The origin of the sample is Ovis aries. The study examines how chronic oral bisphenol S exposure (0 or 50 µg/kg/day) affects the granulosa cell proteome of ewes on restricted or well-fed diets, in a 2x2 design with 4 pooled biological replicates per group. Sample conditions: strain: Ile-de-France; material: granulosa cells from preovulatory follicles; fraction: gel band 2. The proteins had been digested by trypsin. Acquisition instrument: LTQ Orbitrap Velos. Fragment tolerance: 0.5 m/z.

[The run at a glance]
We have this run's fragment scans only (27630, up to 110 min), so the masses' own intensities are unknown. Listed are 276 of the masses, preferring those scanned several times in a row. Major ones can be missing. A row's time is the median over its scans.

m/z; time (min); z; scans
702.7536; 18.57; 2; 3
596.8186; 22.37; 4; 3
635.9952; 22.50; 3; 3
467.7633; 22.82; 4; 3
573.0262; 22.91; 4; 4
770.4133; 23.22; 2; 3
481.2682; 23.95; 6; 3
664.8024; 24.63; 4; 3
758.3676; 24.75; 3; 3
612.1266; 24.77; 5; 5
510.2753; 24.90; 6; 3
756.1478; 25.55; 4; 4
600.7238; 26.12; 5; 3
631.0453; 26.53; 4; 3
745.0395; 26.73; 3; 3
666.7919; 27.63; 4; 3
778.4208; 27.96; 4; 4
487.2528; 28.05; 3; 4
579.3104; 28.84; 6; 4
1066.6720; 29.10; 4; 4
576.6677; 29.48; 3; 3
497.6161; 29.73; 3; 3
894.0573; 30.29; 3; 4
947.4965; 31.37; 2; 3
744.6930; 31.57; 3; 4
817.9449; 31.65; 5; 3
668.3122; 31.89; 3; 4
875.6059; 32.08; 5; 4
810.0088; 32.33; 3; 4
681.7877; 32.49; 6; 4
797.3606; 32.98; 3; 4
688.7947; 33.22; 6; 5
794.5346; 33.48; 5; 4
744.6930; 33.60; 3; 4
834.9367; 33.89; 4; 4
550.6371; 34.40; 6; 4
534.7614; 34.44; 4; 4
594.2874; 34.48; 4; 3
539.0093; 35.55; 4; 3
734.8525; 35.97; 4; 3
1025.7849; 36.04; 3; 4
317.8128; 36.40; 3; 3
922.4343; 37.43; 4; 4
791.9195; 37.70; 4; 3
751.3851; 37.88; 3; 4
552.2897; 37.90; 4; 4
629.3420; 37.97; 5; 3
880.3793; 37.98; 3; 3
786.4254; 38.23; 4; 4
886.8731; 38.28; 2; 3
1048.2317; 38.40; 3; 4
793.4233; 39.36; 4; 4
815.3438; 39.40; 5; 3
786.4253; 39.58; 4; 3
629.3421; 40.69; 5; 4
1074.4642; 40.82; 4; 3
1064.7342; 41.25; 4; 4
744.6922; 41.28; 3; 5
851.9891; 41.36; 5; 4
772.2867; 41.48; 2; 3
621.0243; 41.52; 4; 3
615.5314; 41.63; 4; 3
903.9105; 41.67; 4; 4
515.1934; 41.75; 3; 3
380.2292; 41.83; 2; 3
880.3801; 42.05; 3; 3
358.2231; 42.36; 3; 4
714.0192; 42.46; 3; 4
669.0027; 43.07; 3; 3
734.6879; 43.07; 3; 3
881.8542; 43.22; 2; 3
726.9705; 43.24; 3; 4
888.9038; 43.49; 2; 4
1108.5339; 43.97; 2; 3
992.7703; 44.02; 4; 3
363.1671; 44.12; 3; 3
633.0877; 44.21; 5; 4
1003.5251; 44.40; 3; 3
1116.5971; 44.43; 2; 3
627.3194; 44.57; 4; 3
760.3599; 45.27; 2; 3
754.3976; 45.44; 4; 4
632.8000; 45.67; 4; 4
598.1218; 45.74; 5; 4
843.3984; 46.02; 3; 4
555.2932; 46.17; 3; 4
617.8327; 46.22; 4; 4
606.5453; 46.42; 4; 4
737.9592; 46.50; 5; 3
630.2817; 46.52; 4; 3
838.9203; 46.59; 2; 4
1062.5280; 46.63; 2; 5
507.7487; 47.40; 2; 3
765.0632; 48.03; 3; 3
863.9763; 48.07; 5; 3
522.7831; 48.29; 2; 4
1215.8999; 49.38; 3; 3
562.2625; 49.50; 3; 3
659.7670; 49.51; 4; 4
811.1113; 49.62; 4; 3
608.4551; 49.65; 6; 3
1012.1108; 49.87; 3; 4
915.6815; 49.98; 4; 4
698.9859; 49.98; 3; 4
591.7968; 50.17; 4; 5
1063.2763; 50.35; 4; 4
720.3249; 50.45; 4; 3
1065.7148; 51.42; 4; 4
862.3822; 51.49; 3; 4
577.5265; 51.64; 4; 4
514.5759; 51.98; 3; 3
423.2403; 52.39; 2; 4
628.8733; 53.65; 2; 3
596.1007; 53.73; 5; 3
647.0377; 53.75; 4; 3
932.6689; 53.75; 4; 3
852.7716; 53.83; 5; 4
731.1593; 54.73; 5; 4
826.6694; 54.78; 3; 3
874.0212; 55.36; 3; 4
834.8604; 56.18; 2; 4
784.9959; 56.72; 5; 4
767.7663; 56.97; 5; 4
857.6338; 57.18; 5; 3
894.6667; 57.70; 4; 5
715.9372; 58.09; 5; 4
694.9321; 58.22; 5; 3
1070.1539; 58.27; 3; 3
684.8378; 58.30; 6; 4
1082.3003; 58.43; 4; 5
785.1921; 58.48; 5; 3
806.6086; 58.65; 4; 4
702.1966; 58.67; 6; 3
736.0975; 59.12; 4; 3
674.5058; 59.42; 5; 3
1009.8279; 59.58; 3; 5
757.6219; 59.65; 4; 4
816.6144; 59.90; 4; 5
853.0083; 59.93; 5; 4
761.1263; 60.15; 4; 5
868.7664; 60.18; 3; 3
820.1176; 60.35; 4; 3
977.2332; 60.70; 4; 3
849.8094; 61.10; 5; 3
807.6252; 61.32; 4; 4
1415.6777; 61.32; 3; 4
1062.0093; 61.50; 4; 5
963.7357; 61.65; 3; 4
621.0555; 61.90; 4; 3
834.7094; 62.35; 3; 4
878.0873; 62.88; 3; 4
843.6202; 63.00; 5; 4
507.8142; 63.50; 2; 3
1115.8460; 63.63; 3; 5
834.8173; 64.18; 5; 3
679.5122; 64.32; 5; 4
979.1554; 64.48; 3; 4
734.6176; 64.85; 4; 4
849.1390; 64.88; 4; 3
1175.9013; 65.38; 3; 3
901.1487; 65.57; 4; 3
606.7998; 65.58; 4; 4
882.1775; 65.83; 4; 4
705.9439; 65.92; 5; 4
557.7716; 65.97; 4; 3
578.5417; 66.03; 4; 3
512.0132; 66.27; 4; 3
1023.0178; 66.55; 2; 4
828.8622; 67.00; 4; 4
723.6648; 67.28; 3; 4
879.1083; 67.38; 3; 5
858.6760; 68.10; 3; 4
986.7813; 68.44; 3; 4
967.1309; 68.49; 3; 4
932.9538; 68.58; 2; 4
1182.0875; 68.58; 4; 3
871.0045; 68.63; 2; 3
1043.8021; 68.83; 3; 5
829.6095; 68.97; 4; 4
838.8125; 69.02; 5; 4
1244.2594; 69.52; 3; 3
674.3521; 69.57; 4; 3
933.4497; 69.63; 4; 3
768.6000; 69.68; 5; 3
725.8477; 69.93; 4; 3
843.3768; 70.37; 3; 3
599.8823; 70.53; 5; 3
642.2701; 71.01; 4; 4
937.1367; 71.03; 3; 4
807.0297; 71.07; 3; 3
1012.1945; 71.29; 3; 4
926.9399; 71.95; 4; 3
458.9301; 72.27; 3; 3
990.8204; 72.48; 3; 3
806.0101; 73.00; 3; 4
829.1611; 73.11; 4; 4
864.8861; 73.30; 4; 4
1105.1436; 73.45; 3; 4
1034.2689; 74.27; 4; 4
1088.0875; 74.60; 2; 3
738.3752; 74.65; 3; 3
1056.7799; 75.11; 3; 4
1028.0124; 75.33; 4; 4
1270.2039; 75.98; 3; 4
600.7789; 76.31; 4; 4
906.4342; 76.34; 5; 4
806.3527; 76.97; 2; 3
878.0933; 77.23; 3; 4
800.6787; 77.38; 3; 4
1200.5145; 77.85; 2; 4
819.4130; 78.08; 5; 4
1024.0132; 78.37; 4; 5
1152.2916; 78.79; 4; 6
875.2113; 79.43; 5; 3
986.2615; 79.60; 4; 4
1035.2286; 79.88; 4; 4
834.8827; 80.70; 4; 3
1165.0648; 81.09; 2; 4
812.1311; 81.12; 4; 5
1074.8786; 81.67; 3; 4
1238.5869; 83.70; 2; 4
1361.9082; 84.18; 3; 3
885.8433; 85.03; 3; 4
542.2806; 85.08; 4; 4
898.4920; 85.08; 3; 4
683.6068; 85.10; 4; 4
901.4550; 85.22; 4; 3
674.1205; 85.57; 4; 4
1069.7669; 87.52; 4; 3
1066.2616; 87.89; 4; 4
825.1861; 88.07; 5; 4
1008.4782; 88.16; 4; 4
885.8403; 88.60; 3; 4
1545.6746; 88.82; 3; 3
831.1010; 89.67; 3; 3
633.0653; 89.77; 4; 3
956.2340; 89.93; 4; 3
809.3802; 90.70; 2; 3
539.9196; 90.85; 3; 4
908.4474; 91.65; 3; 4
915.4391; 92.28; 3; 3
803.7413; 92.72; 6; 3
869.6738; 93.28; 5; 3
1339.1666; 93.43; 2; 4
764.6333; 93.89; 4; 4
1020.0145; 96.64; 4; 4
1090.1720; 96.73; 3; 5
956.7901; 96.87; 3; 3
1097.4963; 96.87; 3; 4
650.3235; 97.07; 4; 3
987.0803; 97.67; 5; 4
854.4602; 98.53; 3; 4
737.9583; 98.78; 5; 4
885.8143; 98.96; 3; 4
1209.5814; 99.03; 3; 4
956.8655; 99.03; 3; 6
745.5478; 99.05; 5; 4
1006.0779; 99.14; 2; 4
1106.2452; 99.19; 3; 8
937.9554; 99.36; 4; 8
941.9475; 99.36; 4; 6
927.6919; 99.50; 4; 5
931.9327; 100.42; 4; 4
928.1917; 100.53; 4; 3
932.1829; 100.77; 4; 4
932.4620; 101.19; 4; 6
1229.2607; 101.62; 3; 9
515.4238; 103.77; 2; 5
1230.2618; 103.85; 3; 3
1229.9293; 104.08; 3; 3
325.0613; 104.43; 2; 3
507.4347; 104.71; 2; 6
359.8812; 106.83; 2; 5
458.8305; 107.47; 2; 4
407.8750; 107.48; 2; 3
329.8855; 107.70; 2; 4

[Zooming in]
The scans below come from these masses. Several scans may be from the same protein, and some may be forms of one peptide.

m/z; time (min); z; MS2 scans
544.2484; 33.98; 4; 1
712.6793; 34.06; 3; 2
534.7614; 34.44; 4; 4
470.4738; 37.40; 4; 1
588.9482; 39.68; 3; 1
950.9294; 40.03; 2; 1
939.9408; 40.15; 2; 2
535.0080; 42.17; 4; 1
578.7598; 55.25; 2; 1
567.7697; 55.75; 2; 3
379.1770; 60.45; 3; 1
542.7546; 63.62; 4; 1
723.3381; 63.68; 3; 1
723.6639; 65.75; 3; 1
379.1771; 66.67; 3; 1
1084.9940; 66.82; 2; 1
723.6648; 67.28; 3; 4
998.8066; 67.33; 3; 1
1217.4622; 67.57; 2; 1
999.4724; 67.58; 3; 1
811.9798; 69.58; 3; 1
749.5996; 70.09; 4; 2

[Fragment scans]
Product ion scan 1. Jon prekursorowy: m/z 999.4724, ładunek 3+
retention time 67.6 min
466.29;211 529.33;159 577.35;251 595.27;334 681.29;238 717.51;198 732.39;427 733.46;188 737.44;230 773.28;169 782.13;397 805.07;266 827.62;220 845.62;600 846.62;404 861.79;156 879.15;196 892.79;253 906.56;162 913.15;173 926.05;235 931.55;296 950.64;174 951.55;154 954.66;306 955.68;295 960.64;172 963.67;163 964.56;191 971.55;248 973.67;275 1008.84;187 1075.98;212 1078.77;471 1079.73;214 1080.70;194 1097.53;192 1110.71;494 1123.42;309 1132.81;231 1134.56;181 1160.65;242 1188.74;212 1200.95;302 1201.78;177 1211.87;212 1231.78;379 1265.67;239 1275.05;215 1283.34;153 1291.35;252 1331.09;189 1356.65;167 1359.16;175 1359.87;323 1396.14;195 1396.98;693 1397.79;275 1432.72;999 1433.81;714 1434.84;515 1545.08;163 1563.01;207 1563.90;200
Ranking:
1. GNLEDFFHRN(+0.98)SDGFFTHKLHEFDGK selected as M+1	70%
2. GNLEDFFHRNSDGFFTHKLHEFDGK selected as M+2	10%
3. GN(+0.98)LEDFFHRNSDGFFTHKLHEFDGK selected as M+1	5%
Protein: Fibrinogen alpha chain (FGA, A0AC11E6W8)
Matched peaks for the leading candidate: {"b23++": 1396.98, "y7": 845.62, "y9": 1110.71, "y6": 732.39, "y7 isotope": 846.62, "y13++": 782.13, "b10": 1231.78, "y5": 595.27, "b20++": 1200.95, "y8": 973.67, "y5-H2O": 577.35, "y19++": 1160.65, "b21++": 1265.67, "b19++": 1132.81, "y7-H2O": 827.62, "y10": 1211.87, "y4": 466.29, "y13": 1563.01, "y13 isotope": 1563.90, "b12++": 717.51, "y6 isotope": 733.46, "b8": 960.64, "b5": 529.33, "y21+++": 861.79}

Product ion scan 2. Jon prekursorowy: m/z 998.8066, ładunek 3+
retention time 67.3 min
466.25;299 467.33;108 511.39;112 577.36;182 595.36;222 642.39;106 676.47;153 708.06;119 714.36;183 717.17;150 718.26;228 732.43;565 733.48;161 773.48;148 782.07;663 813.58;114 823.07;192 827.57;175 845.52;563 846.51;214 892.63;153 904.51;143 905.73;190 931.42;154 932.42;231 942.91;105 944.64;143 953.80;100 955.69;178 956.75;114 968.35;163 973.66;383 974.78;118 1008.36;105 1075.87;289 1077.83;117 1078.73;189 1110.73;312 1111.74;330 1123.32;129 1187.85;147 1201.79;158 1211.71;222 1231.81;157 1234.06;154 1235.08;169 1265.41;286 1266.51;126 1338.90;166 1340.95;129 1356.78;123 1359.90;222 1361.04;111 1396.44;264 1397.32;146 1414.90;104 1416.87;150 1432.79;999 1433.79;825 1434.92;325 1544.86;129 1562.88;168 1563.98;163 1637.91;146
Ranking:
1. GNLEDFFHRNSDGFFTHKLHEFDGK	99%
Protein: Fibrinogen alpha chain (FGA, A0AC11E6W8)
Matched peaks: {"b12": 1432.79, "b12 isotope": 1433.79, "y13++": 782.07, "y6": 732.43, "y7": 845.52, "y8": 973.66, "y9": 1110.73, "y4": 466.25, "b18++": 1075.87, "b21++": 1265.41, "b23++": 1396.44, "y10": 1211.71, "y5": 595.36, "y7 isotope": 846.51, "y20+++": 823.07, "y6-H2O": 714.36, "y5-H2O": 577.36, "y7-H2O": 827.57, "y13": 1562.88, "b22++": 1338.90, "y13 isotope": 1563.98, "y6 isotope": 733.48, "y20++": 1234.06, "b6": 676.47, "b15++": 892.63, "b12++": 717.17, "y22+++": 904.51, "b19-H2O++": 1123.32, "b12-H2O++": 708.06, "y8 isotope": 974.78, "b5-H2O": 511.39, "y4 isotope": 467.33, "b16++": 942.91}

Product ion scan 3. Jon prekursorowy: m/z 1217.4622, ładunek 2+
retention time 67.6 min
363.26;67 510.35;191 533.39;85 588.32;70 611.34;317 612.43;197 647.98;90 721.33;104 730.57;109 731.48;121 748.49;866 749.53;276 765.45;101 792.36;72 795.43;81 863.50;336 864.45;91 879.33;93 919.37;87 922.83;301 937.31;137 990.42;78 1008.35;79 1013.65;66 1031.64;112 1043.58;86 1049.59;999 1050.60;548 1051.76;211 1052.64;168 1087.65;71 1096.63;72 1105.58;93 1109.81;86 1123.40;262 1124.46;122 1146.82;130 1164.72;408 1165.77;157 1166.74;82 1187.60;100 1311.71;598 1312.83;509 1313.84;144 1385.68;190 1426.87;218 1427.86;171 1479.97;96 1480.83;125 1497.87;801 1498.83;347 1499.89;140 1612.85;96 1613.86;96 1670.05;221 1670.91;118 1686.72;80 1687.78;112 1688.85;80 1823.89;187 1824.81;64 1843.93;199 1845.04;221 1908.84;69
Ranking:
1. SEDGSDC(+71.04)GDADFDWDHTFSTR	90%
Protein: Fibrinogen alpha chain (FGA, A0AC11E6W8)
Matched peaks: {"y8": 1049.59, "y6": 748.49, "y12": 1497.87, "y10": 1311.71, "y8 isotope": 1050.60, "y10 isotope": 1312.83, "y9": 1164.72, "y12 isotope": 1498.83, "y7": 863.50, "y5": 611.34, "y15++": 922.83, "y6 isotope": 749.53, "b11": 1123.40, "y14": 1670.05, "y15 isotope": 1845.04, "y11": 1426.87, "y15": 1843.93, "y4": 510.35, "b13": 1385.68, "b16": 1823.89, "y11 isotope": 1427.86, "y9 isotope": 1165.77, "b9": 937.31, "y12-NH3": 1480.83, "b11 isotope": 1124.46, "y6-NH3": 731.48, "y14 isotope": 1670.91, "y8-H2O": 1031.64, "y6-H2O": 730.57, "b7": 765.45, "y13 isotope": 1613.86, "y13": 1612.85, "b11-H2O": 1105.58, "y7 isotope": 864.45, "b9-H2O": 919.37, "y19++": 1109.81, "b15": 1686.72, "b10": 1008.35, "b10-H2O": 990.42, "y3": 363.26, "b16 isotope": 1824.81}

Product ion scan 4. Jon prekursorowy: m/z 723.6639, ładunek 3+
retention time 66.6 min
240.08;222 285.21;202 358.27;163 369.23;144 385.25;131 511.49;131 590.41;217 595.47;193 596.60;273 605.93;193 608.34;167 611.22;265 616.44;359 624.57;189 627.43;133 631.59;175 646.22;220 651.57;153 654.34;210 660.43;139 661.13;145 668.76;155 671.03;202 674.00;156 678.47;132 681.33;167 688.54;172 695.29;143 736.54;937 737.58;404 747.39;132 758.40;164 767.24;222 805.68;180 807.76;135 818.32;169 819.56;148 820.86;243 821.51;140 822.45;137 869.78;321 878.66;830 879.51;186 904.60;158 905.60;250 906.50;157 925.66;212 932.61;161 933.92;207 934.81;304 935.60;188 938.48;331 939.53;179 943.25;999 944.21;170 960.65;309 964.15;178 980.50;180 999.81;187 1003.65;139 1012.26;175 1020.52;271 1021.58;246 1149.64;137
Ranking:
1. GNLEDFFHRN(+0.98)SDGFFTHK	95%
Protein: Fibrinogen alpha chain (FGA, A0AC11E6W8)
Matched peaks: {"y15++": 943.25, "y6": 736.54, "y14++": 878.66, "y6 isotope": 737.58, "b10++": 616.44, "y8": 938.48, "b8": 960.65, "y13++": 820.86, "b3": 285.21, "y16++": 999.81, "y8 isotope": 939.53, "b17++": 1012.26, "y11++": 674.00, "y12++": 747.39, "y3": 385.25}

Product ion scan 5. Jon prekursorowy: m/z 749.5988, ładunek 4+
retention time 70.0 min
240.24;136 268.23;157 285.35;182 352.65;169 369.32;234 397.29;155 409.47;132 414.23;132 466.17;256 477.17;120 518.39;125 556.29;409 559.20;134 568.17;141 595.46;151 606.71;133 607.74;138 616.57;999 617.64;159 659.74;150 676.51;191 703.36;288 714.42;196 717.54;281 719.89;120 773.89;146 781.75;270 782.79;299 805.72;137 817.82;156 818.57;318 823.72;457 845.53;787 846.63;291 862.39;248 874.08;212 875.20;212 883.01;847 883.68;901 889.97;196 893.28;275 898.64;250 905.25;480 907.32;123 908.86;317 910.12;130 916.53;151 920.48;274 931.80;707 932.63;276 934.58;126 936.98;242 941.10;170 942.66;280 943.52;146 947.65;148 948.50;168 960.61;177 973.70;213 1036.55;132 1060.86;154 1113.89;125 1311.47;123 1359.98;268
Against scan 2, the neutral mass is about 0.97 Da heavier. Shared peaks include that scan's b6, b12++, y4, y5, y7 and y8.
Ranking:
1. GNLEDFFHRN(+0.98)SDGFFTHKLHEFDGK	90%
2. GN(+0.98)LEDFFHRNSDGFFTHKLHEFDGK	5%
Protein: Fibrinogen alpha chain (FGA, A0AC11E6W8)
Matched peaks for the leading candidate: {"b10++": 616.57, "y15++": 883.01, "y7": 845.53, "b23+++ or y16-H2O++": 931.80, "y9++": 556.29, "y7 isotope": 846.63, "b12++": 717.54, "b15++ or b22+++": 893.28, "y4": 466.17, "y8": 973.70, "y6-H2O": 714.42, "b6": 676.51, "b3": 285.35, "b8": 960.61, "b3-NH3": 268.23, "b4-NH3": 397.29, "y5": 595.46, "b4": 414.23, "b16-H2O++": 934.58}

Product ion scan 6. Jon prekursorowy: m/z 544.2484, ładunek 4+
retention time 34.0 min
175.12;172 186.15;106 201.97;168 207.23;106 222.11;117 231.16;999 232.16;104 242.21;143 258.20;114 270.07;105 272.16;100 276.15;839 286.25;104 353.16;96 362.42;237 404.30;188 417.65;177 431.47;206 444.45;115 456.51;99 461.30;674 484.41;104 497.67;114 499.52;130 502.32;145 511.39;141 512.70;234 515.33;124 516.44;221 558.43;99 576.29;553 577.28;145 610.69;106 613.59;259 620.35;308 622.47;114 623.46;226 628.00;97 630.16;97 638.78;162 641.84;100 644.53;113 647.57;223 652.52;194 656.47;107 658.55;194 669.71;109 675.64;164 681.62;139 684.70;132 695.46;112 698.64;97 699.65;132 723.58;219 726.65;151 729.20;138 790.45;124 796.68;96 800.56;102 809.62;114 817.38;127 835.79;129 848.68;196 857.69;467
Ranking:
1. NSDGFFTHKLHEFDGKTR + a calcium ion in place of two protons (+37.947 Da) (site open)	40%
Protein: Fibrinogen alpha chain (FGA, A0AC11E6W8), if the peptide is right
Matched peaks: {"y4++": 231.16, "y2": 276.15, "y4": 461.30, "y5": 576.29, "b14++": 857.69, "y3": 404.30, "y1": 175.12, "y5 isotope": 577.28, "y2-H2O": 258.20}

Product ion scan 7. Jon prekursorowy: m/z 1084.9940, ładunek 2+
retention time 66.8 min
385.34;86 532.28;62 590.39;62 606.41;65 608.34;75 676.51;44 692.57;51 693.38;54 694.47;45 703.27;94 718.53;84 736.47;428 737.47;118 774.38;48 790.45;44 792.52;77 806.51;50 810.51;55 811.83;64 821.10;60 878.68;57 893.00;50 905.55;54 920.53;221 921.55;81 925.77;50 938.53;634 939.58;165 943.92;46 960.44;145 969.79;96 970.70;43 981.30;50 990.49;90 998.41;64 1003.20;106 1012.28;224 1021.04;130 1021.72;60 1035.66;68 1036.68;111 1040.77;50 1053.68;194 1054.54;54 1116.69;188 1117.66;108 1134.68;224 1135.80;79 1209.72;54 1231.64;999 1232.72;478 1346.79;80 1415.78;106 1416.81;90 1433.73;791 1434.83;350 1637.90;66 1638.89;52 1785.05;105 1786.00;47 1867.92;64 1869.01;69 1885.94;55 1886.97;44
Same neutral mass as scan 4, at another charge and at about the same time. Shared peaks include that scan's b8, b17++, y3, y6, y8, y13++ and y14++.
Ranking:
1. GNLEDFFHRN(+0.98)SDGFFTHK	99%
Protein: Fibrinogen alpha chain (FGA, A0AC11E6W8)
Matched peaks: {"b10": 1231.64, "b12": 1433.73, "y8": 938.53, "b10 isotope": 1232.72, "y6": 736.47, "b12 isotope": 1434.83, "b17++": 1012.28, "y8-H2O": 920.53, "y9": 1053.68, "b9": 1116.69, "y8 isotope": 939.58, "b8": 960.44, "y6 isotope": 737.47, "b9 isotope": 1117.66, "b12-H2O": 1415.78, "b17-H2O++": 1003.20, "b15": 1785.05, "y16-H2O++": 990.49, "b12-H2O isotope": 1416.81, "y3": 385.34, "y6-H2O": 718.53, "y11": 1346.79, "y9-H2O": 1035.66, "b14": 1637.90, "y4": 532.28, "y13++": 821.10, "y14++": 878.68, "b16": 1885.94, "y9 isotope": 1054.54, "y10": 1209.72, "b14 isotope": 1638.89, "b7-NH3": 806.51, "b15++": 893.00, "b15 isotope": 1786.00, "b6": 676.51, "b16 isotope": 1886.97}

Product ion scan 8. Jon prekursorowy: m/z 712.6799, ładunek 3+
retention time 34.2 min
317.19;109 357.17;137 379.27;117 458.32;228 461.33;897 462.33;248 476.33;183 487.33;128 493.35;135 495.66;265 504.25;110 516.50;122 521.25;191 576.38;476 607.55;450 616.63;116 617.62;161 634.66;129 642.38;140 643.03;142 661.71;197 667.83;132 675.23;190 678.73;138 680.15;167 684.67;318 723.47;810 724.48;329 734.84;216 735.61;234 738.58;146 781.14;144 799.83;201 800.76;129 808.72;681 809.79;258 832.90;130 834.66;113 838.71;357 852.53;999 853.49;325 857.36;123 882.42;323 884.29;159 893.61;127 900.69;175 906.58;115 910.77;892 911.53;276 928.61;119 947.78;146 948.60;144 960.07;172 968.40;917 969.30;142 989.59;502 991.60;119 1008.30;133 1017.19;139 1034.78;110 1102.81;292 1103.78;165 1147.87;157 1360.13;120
Ranking:
1. NSDGFFTHKLHEFDGKTR	99%
Protein: Fibrinogen alpha chain (FGA, A0AC11E6W8)
Matched peaks: {"y7": 852.53, "y16++": 968.40, "y4": 461.33, "y15++": 910.77, "y6": 723.47, "y13++": 808.72, "y8": 989.59, "y5": 576.38, "b14++": 838.71, "y6 isotope": 724.48, "y7 isotope": 853.49, "y14++": 882.42, "y11++": 684.67, "y4 isotope": 462.33, "y12++": 734.84, "b5": 521.25, "b13++": 781.14, "b11++": 643.03, "b4-NH3": 357.17, "b8": 906.58, "b5-NH3": 504.25, "b3": 317.19}

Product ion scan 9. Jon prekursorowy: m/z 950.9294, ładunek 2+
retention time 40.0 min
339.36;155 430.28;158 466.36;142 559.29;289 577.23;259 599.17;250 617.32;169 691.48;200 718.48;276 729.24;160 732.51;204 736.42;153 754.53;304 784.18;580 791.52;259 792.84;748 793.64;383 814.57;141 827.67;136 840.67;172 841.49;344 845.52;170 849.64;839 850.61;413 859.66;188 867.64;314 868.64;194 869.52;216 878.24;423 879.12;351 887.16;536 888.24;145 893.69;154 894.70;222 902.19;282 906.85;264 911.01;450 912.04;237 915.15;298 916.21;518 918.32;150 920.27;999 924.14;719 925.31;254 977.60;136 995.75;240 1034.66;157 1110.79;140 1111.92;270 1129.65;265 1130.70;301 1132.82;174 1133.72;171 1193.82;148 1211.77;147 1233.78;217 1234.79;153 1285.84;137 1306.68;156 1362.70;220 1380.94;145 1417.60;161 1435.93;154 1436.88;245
Ranking:
1. NSDGFFTHKLHEFDGK plus a sodium ion in place of a proton (+21.982 Da), site not determined	90%
Protein: Fibrinogen alpha chain (FGA, A0AC11E6W8)
Matched peaks: {"b14++ or y7-H2O": 849.64, "b15++": 878.24, "y7": 867.64, "y6": 754.53, "b10-NH3": 1130.70, "b10-H2O": 1129.65, "y8": 995.75, "y10": 1233.78, "y7 isotope": 868.64, "y9": 1132.82, "y5": 617.32, "b9": 1034.66, "b12": 1435.93, "y6-H2O": 736.42, "y10 isotope": 1234.79, "y11": 1380.94, "y4": 466.36, "y8-H2O": 977.60}

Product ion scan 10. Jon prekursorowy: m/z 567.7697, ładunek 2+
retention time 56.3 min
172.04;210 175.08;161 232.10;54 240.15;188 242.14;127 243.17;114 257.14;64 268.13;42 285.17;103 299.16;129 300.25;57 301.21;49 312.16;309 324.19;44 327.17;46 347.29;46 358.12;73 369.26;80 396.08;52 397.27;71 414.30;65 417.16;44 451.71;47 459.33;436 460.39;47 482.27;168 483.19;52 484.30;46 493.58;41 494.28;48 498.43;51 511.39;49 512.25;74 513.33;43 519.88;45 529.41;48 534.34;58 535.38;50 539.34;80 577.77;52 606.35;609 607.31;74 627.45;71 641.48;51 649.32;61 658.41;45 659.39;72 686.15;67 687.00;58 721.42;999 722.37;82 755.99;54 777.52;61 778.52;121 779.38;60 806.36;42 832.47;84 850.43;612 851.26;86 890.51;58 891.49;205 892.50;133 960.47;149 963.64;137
Relative to scan 4, this peptide measures about 1034.45 Da lighter. The peaks in common include that scan's b3 and b8. Shifted by that mass, divided by the ion's charge: scan 4's y16++ to 482.27 (y7++ here).
Ranking:
1. GNLEDFFHR	99%
Protein: Fibrinogen alpha chain (FGA, A0AC11E6W8)
Matched peaks: {"y5": 721.42, "y6": 850.43, "y4": 606.35, "y3": 459.33, "y2": 312.16, "b2": 172.04, "y7++": 482.27, "y1": 175.08, "b8": 960.47, "y7": 963.64, "b3": 285.17, "y6 isotope": 851.26, "y6-H2O": 832.47, "y5 isotope": 722.37, "y8++": 539.34, "y4 isotope": 607.31, "b5-NH3": 512.25, "b6-NH3": 659.39, "b4-NH3": 397.27, "b4": 414.30, "a3": 257.14, "y3 isotope": 460.39, "b6-H2O": 658.41, "b3-NH3": 268.13, "b7-NH3": 806.36}

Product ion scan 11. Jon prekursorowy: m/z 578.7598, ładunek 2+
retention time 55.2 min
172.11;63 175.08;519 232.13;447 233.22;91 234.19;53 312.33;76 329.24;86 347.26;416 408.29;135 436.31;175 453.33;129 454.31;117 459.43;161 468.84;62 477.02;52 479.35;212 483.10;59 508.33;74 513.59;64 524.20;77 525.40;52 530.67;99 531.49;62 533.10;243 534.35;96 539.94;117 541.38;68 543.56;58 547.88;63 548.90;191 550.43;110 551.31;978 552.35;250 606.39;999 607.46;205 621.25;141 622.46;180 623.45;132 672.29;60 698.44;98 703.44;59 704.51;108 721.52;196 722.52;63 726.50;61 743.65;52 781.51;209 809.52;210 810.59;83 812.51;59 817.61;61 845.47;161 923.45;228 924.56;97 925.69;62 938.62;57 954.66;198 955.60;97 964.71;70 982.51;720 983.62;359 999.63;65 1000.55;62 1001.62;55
Compared with scan 10, the neutral mass is about 21.98 Da heavier. The peaks in common include scan 10's b2, y1, y2, y3, y4 and y5. Moved by the same mass, divided by the ion's charge: that scan's b4 to 436.31, b8 to 982.51, y8++ to 550.43.
Ranking:
1. GNLEDFFHR with a sodium ion in place of a proton (+21.982 Da); the site is not settled	90%
Protein: Fibrinogen alpha chain (FGA, A0AC11E6W8)
Matched peaks: {"y4": 606.39, "b5": 551.31, "b8": 982.51, "y1": 175.08, "b8 isotope": 983.62, "b5 isotope": 552.35, "y4 isotope": 607.46, "y5": 721.52, "b4": 436.31, "b7": 845.47, "y3": 459.43, "a4": 408.29, "y8++": 550.43, "b6": 698.44, "b5-NH3": 534.35, "y2": 312.33, "y8-H2O++": 541.38, "b2": 172.11, "y5 isotope": 722.52, "y5-H2O": 703.44}

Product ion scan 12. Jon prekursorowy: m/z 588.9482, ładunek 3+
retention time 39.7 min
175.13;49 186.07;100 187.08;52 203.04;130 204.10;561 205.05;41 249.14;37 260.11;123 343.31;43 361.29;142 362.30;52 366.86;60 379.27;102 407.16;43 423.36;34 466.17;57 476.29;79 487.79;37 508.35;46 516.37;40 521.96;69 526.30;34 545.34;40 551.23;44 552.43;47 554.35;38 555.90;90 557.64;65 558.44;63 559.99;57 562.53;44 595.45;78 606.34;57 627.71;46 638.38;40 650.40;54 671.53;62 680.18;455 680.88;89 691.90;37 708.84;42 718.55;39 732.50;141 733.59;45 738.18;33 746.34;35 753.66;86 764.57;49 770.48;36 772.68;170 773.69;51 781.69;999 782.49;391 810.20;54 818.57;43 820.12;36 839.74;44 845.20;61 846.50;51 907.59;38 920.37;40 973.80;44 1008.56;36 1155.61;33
Against scan 2, this peptide measures about 1229.58 Da lighter. Recurring here: that scan's y4 and y6. Shifted by that mass, divided by the ion's charge: that scan's b12 to 203.04 (b2 here), b21++ to 650.40 (b11++ here).
Ranking:
1. SDGFFTHKLHEFDGK	99%
Protein: Fibrinogen alpha chain (FGA, A0AC11E6W8)
Matched peaks: {"b13++ or y13++": 781.69, "y2": 204.10, "y11++": 680.18, "y6": 732.50, "b2": 203.04, "b3": 260.11, "y2-H2O": 186.07, "y9++": 555.90, "y12++": 753.66, "y4": 466.17, "y10++": 606.34, "b11++": 650.40, "a2": 175.13, "y6 isotope": 733.59, "b4": 407.16, "b8": 920.37, "y7++": 423.36}

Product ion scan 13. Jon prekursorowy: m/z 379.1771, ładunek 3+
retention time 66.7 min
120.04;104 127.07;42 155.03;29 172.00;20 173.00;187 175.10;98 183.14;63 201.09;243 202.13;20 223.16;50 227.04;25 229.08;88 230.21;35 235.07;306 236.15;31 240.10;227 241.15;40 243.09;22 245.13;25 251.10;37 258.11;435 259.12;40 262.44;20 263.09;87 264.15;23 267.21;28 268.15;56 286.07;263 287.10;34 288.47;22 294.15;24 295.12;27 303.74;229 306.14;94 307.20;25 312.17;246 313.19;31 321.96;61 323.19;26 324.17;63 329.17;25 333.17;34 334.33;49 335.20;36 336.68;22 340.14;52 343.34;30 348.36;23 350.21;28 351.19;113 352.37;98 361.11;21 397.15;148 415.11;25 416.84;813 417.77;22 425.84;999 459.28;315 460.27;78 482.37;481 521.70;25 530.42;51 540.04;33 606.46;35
Compared with scan 10, this peptide measures about 0.98 Da heavier. Recurring here: that scan's y1, y2, y3 and y7++.
Ranking:
1. GN(+0.98)LEDFFHR	98%
Protein: Fibrinogen alpha chain (FGA, A0AC11E6W8)
Matched peaks: {"y6++": 425.84, "y6-H2O++": 416.84, "y7++": 482.37, "a3": 258.11, "y3": 459.28, "b3": 286.07, "y2": 312.17, "y4++": 303.74, "b2": 173.00, "b4-H2O": 397.15, "imm. F": 120.04, "y1": 175.10, "y3 isotope": 460.27, "b3-H2O": 268.15, "b2-H2O": 155.03, "b4": 415.11, "y5++": 361.11}

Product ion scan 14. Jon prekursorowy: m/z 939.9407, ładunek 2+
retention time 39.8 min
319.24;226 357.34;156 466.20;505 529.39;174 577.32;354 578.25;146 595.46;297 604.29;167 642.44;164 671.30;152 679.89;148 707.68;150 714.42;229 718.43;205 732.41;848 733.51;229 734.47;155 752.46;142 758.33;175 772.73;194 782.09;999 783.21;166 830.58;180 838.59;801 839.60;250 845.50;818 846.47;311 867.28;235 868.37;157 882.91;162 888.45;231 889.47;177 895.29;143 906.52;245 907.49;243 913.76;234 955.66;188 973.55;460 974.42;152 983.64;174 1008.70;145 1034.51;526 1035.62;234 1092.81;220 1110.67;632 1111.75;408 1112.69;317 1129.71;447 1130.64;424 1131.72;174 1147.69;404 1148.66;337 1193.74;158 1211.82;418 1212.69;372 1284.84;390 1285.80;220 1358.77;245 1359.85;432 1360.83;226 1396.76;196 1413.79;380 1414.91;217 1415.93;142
Relative to scan 9, the neutral mass is about 21.98 Da lighter. Recurring here: scan 9's b9 and y4. Shifted by that mass: scan 9's b12 to 1413.79, y5 to 595.46, y6 to 732.41, y7 to 845.50, y8 to 973.55.
Ranking:
1. NSDGFFTHKLHEFDGK	99%
Protein: Fibrinogen alpha chain (FGA, A0AC11E6W8)
Matched peaks: {"y13++": 782.09, "y6": 732.41, "y7": 845.50, "b14++": 838.59, "y9": 1110.67, "b9": 1034.51, "y4": 466.20, "y8": 973.55, "b10-H2O": 1129.71, "y10": 1211.82, "y9 isotope": 1111.75, "b10": 1147.69, "b11": 1284.84, "b12": 1413.79, "y10 isotope": 1212.69, "b10 isotope": 1148.66, "y7 isotope": 846.47, "y5": 595.46, "y11": 1358.77, "b8": 906.52, "b9 isotope": 1035.62, "b8-H2O": 888.45, "y6-H2O": 714.42, "y6 isotope": 733.51, "y3": 319.24, "b11 isotope": 1285.80, "b12 isotope": 1414.91, "b12-NH3": 1396.76, "y8-H2O": 955.66, "y10-H2O": 1193.74, "b4-NH3": 357.34, "y8 isotope": 974.42, "b12++": 707.68, "y11++": 679.89, "b7-NH3": 752.46}

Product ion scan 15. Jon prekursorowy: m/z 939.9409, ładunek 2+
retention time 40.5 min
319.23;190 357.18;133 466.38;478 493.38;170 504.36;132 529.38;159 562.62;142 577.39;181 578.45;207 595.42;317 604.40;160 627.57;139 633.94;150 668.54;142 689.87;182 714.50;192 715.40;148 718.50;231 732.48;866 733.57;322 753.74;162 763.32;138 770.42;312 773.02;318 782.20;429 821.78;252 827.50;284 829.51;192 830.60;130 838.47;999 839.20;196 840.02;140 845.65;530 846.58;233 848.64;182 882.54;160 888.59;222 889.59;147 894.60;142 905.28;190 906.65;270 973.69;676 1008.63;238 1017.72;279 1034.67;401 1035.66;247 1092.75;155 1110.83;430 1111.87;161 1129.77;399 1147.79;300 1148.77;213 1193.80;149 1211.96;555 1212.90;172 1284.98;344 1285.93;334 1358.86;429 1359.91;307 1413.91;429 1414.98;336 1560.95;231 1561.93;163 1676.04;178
The same precursor as scan 14. Shared peaks include scan 14's y5, y6, y7, y8, y9, y10, y11 and y13++.
Ranking:
1. NSDGFFTHKLHEFDGK	99%
Protein: Fibrinogen alpha chain (FGA, A0AC11E6W8)
Matched peaks: {"y6": 732.48, "y8": 973.69, "y10": 1211.96, "y7": 845.65, "y4": 466.38, "y9": 1110.83, "y11": 1358.86, "b12": 1413.91, "y13++": 782.20, "b9": 1034.67, "b10-H2O": 1129.77, "b12 isotope": 1414.98, "y6 isotope": 733.57, "y5": 595.42, "y11 isotope": 1359.91, "b10": 1147.79, "b9-NH3": 1017.72, "b8": 906.65, "b9 isotope": 1035.66, "y7 isotope": 846.58, "b13": 1560.95, "b8-H2O": 888.59, "b10 isotope": 1148.77, "y5-NH3": 578.45, "y6-H2O": 714.50, "y3": 319.23, "y5-H2O": 577.39, "b14": 1676.04, "y10 isotope": 1212.90, "a5": 493.38, "b13 isotope": 1561.93, "y12++": 753.74, "y9 isotope": 1111.87, "y9-H2O": 1092.75, "y10-H2O": 1193.80, "b6": 668.54, "b4-NH3": 357.18, "b5-NH3": 504.36}

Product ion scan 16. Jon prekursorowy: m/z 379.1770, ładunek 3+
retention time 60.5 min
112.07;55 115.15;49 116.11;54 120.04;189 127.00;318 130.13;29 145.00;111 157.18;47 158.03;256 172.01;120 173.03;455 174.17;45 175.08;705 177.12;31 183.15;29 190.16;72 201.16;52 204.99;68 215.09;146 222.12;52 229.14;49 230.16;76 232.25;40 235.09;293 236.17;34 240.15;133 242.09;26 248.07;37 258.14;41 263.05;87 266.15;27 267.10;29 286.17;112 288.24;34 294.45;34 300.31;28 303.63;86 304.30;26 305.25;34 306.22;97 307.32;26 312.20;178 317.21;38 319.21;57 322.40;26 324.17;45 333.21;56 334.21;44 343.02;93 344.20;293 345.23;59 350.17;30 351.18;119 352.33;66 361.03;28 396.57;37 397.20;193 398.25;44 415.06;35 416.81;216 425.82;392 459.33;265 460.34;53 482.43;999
Same precursor as scan 13, but 6 min earlier. The peaks in common include scan 13's b2, b3, y1, y2, y3, y4++, y6++ and y7++.
Ranking:
1. GN(+0.98)LEDFFHR	98%
Protein: Fibrinogen alpha chain (FGA, A0AC11E6W8)
Matched peaks: {"y7++": 482.43, "y1": 175.08, "b2": 173.03, "y6++": 425.82, "y3": 459.33, "y6-H2O++": 416.81, "b4-H2O": 397.20, "imm. F": 120.04, "y2": 312.20, "b3": 286.17, "a2": 145.00, "y4++": 303.63, "y3 isotope": 460.34, "b4-H2O isotope": 398.25, "a3": 258.14}

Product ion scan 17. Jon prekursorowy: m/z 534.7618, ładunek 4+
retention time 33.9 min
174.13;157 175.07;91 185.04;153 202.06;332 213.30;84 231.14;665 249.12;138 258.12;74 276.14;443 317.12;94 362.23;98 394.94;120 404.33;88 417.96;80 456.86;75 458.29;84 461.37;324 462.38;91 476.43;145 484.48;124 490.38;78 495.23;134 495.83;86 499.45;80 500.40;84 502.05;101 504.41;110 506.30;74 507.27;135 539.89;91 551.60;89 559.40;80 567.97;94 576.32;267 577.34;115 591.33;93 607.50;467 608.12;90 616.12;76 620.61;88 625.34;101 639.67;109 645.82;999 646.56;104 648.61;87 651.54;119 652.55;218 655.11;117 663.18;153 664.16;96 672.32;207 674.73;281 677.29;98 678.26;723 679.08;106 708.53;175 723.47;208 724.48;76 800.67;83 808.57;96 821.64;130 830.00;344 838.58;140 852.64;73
Same neutral mass as scan 8, in a different charge state and at about the same time. Shared peaks include that scan's b3, b14++, y4, y5, y6 and y13++.
Ranking:
1. NSDGFFTHKLHEFDGKTR	99%
Protein: Fibrinogen alpha chain (FGA, A0AC11E6W8)
Matched peaks: {"y16+++": 645.82, "y4++": 231.14, "y15+++": 607.50, "y2": 276.14, "b2": 202.06, "y4": 461.37, "y5": 576.32, "y6": 723.47, "a2": 174.13, "b2-NH3": 185.04, "b14++": 838.58, "y8++": 495.23, "y5 isotope": 577.34, "y13++": 808.57, "b3": 317.12, "y4 isotope": 462.38, "y3": 404.33, "y12+++": 490.38, "y10++": 616.12, "y6 isotope": 724.48, "y11+++": 456.86, "y2-H2O": 258.12}

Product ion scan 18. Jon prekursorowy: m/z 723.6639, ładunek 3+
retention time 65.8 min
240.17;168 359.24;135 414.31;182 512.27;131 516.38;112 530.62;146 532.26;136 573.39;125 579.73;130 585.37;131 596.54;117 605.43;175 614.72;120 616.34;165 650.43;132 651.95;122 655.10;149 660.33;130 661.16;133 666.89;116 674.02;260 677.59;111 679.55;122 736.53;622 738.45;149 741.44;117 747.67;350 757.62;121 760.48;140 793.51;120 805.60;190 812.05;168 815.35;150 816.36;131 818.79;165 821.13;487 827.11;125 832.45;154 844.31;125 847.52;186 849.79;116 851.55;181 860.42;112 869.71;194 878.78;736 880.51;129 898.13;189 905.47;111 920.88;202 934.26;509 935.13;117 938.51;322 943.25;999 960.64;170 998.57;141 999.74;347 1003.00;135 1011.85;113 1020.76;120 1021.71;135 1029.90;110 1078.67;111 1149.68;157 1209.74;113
The same precursor as scan 4. Recurring here: that scan's y6, y8, y11++, y12++, y13++, y14++, y15++ and y16++.
Ranking:
1. GNLEDFFHRN(+0.98)SDGFFTHK	98%
Protein: Fibrinogen alpha chain (FGA, A0AC11E6W8)
Matched peaks: {"y15++": 943.25, "y14++": 878.78, "y6": 736.53, "y13++": 821.13, "y12++": 747.67, "y16++": 999.74, "y8": 938.51, "y11++": 674.02, "b4": 414.31, "y7": 851.55, "y10++": 605.43, "b8": 960.64, "b10++": 616.34, "y4": 532.26, "y5": 679.55, "y10": 1209.74}

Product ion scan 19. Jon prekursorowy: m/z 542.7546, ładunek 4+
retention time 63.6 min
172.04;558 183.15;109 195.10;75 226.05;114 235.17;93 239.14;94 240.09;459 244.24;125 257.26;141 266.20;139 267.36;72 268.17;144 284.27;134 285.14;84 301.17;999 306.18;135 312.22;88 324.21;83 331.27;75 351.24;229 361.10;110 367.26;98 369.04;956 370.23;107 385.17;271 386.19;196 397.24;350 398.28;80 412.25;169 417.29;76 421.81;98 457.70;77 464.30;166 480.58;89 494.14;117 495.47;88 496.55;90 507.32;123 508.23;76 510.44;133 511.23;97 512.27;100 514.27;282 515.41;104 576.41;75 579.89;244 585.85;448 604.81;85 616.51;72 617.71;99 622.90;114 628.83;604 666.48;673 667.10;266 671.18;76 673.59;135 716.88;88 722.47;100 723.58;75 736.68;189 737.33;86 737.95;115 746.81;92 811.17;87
Compared with scan 2, the neutral mass is about 826.41 Da lighter. The peaks in common include scan 2's b12++. Shifted by that mass, divided by the ion's charge: that scan's y9 to 284.27 (y2 here), y10 to 385.17 (y3 here), y13++ to 369.04 (y6++ here), y22+++ to 628.83 (y15+++ here).
Ranking:
1. GNLEDFFHRNSDGFFTHK	99%
Protein: Fibrinogen alpha chain (FGA, A0AC11E6W8)
Matched peaks: {"y6++": 369.04, "y16+++": 666.48, "y15+++": 628.83, "b2": 172.04, "y14+++": 585.85, "b4-NH3": 397.24, "y4-H2O": 514.27, "y3": 385.17, "b3-NH3": 268.17, "a3": 257.26, "y2-H2O": 266.20, "y11++": 673.59, "y2": 284.27, "y4-H2O isotope": 515.41, "b5-NH3": 512.27, "y12++": 746.81, "b12++": 716.88, "y10++": 604.81, "b4-NH3 isotope": 398.28}

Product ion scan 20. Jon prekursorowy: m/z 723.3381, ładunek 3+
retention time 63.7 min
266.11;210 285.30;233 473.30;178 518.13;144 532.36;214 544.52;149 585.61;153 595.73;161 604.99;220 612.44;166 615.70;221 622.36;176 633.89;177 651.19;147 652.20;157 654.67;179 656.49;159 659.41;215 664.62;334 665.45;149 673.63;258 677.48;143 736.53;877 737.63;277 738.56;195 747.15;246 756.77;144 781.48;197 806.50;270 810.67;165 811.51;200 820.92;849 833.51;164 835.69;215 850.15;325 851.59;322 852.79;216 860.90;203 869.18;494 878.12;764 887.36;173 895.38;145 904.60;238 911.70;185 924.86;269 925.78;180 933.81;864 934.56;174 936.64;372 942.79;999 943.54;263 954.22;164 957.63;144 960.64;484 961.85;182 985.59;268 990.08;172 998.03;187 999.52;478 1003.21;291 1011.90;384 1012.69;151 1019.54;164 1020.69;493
The same neutral mass as scan 19, at another charge and at about the same time. Recurring here: that scan's y10++, y11++ and y12++.
Ranking:
1. GNLEDFFHRNSDGFFTHK	99%
Protein: Fibrinogen alpha chain (FGA, A0AC11E6W8)
Matched peaks: {"y15++": 942.79, "y6": 736.53, "y14++": 878.12, "b8": 960.64, "b17++": 1011.90, "y7": 851.59, "y6 isotope": 737.63, "b7-NH3": 806.50, "y11++": 673.63, "y12++": 747.15, "b3": 285.30, "y10++": 604.99, "y7 isotope": 852.79, "b11++ or b6-NH3": 659.41, "y4": 532.36, "y7-H2O": 833.51}

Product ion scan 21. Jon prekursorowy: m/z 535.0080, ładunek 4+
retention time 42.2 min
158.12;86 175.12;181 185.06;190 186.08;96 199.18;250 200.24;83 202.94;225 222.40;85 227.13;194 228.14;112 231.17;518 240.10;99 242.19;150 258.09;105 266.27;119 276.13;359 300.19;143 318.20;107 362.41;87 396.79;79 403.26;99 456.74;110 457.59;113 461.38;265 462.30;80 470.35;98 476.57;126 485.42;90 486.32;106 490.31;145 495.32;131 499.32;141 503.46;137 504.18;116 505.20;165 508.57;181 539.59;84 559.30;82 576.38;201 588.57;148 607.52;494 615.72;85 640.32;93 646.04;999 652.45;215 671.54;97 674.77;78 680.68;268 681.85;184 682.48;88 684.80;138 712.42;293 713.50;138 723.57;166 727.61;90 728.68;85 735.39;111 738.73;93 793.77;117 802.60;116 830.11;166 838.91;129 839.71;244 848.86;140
Compared with scan 17, the neutral mass is about 0.98 Da heavier. Recurring here: scan 17's b14++, y2, y4, y4++, y5, y6, y15+++ and y16+++.
Ranking:
1. N(+0.98)SDGFFTHKLHEFDGKTR	90%
Protein: Fibrinogen alpha chain (FGA, A0AC11E6W8)
Matched peaks: {"y16+++": 646.04, "y4++": 231.17, "y15+++": 607.52, "y2": 276.13, "y4": 461.38, "b2 or y3++": 202.94, "y5": 576.38, "b2-H2O": 185.06, "y1 or a2": 175.12, "y6": 723.57, "b5-NH3": 505.20, "b14++": 838.91, "b5-H2O": 504.18, "b3": 318.20, "y4 isotope": 462.30, "y17+++": 674.77}

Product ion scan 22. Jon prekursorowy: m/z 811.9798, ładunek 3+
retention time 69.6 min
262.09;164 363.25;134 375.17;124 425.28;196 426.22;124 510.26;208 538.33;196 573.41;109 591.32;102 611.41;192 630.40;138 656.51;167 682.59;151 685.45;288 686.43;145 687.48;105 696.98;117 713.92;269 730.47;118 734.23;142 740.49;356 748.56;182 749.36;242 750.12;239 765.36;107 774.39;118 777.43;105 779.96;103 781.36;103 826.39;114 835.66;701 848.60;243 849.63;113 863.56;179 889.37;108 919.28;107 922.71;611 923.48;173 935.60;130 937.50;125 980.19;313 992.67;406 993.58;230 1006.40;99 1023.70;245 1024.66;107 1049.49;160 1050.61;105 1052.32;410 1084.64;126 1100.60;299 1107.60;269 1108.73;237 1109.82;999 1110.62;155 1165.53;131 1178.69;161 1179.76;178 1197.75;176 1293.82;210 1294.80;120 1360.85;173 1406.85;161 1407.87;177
Same neutral mass as scan 3, at another charge, but 2 min later. Recurring here: scan 3's y3, y4, y5, y6, y7, y8, y15++ and y19++.
Ranking:
1. SEDGSDC(+71.04)GDADFDWDHTFSTR	90%
Protein: Fibrinogen alpha chain (FGA, A0AC11E6W8)
Matched peaks: {"y19++": 1109.82, "y14++": 835.66, "y15++": 922.71, "y18++": 1052.32, "y16++": 980.19, "y11++": 713.92, "y17++": 1023.70, "y12++": 749.36, "y4": 510.26, "y5": 611.41, "y6": 748.56, "y7": 863.56, "y10++": 656.51, "y8": 1049.49, "y3": 363.25, "b9": 937.50, "y6-H2O": 730.47, "b9-H2O": 919.28, "b7": 765.36, "y8 isotope": 1050.61, "b6": 591.32}

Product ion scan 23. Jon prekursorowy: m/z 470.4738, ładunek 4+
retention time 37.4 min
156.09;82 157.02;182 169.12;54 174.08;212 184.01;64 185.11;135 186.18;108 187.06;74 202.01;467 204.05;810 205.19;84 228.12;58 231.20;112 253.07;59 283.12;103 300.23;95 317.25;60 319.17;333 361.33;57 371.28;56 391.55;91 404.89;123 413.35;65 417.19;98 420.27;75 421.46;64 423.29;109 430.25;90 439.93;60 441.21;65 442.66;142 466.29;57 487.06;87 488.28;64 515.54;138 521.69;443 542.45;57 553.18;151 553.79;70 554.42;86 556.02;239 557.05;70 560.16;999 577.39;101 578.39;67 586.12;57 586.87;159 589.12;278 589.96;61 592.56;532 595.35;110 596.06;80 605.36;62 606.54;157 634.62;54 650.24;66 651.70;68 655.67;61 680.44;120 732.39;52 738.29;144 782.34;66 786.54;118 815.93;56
The same neutral mass as scan 14, at another charge, but 2 min earlier. The peaks in common include that scan's y3, y5 and y6.
Ranking:
1. NSDGFFTHKLHEFDGK	99%
Protein: Fibrinogen alpha chain (FGA, A0AC11E6W8)
Matched peaks: {"y14+++": 560.16, "y2": 204.05, "b2": 202.01, "y13+++": 521.69, "y3": 319.17, "y15+++": 589.12, "y9++": 556.02, "a2": 174.08, "y10++": 606.54, "b2-NH3": 185.11, "y10+++": 404.89, "y5": 595.35, "b6-H2O": 650.24, "b2-H2O": 184.01, "b3": 317.25, "y6": 732.39}

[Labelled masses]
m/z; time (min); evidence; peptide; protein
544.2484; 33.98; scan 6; NSDGFFTHKLHEFDGKTR, carrying a calcium ion in place of two protons (+37.947 Da) at an undetermined site (only a guess); FGA, if the peptide is right
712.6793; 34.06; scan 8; NSDGFFTHKLHEFDGKTR; FGA
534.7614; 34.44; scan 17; NSDGFFTHKLHEFDGKTR; FGA
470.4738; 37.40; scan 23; NSDGFFTHKLHEFDGK; FGA
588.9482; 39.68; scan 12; SDGFFTHKLHEFDGK; FGA
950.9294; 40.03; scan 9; NSDGFFTHKLHEFDGK + a sodium ion in place of a proton (+21.982 Da) (site open); FGA
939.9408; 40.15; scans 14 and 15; NSDGFFTHKLHEFDGK; FGA
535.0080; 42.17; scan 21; N(+0.98)SDGFFTHKLHEFDGKTR; FGA
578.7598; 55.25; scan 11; GNLEDFFHR + a sodium ion in place of a proton (+21.982 Da) (site open); FGA
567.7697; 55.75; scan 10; GNLEDFFHR; FGA
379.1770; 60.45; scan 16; GN(+0.98)LEDFFHR; FGA
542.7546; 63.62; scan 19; GNLEDFFHRNSDGFFTHK; FGA
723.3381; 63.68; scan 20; GNLEDFFHRNSDGFFTHK; FGA
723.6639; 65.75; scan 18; GNLEDFFHRN(+0.98)SDGFFTHK; FGA
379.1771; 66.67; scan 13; GN(+0.98)LEDFFHR; FGA
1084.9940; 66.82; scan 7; GNLEDFFHRN(+0.98)SDGFFTHK; FGA
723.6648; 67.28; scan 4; GNLEDFFHRN(+0.98)SDGFFTHK; FGA
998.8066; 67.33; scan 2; GNLEDFFHRNSDGFFTHKLHEFDGK; FGA
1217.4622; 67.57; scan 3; SEDGSDC(+71.04)GDADFDWDHTFSTR; FGA
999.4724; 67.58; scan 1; GNLEDFFHRN(+0.98)SDGFFTHKLHEFDGK selected as M+1 (uncertain); FGA
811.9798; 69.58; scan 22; SEDGSDC(+71.04)GDADFDWDHTFSTR; FGA
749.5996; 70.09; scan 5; GNLEDFFHRN(+0.98)SDGFFTHKLHEFDGK (site uncertain); FGA

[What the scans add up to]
- Scans 1, 2, 3, 4, 5, 7, 8, 9, 10, 11, 12, 13, 14, 15, 16, 17, 18, 19, 20, 21, 22 and 23: 7 peptides of Fibrinogen alpha chain (FGA, A0AC11E6W8). These scans cover residues 506-553 of its 864 residues. Scan 6 may belong here too.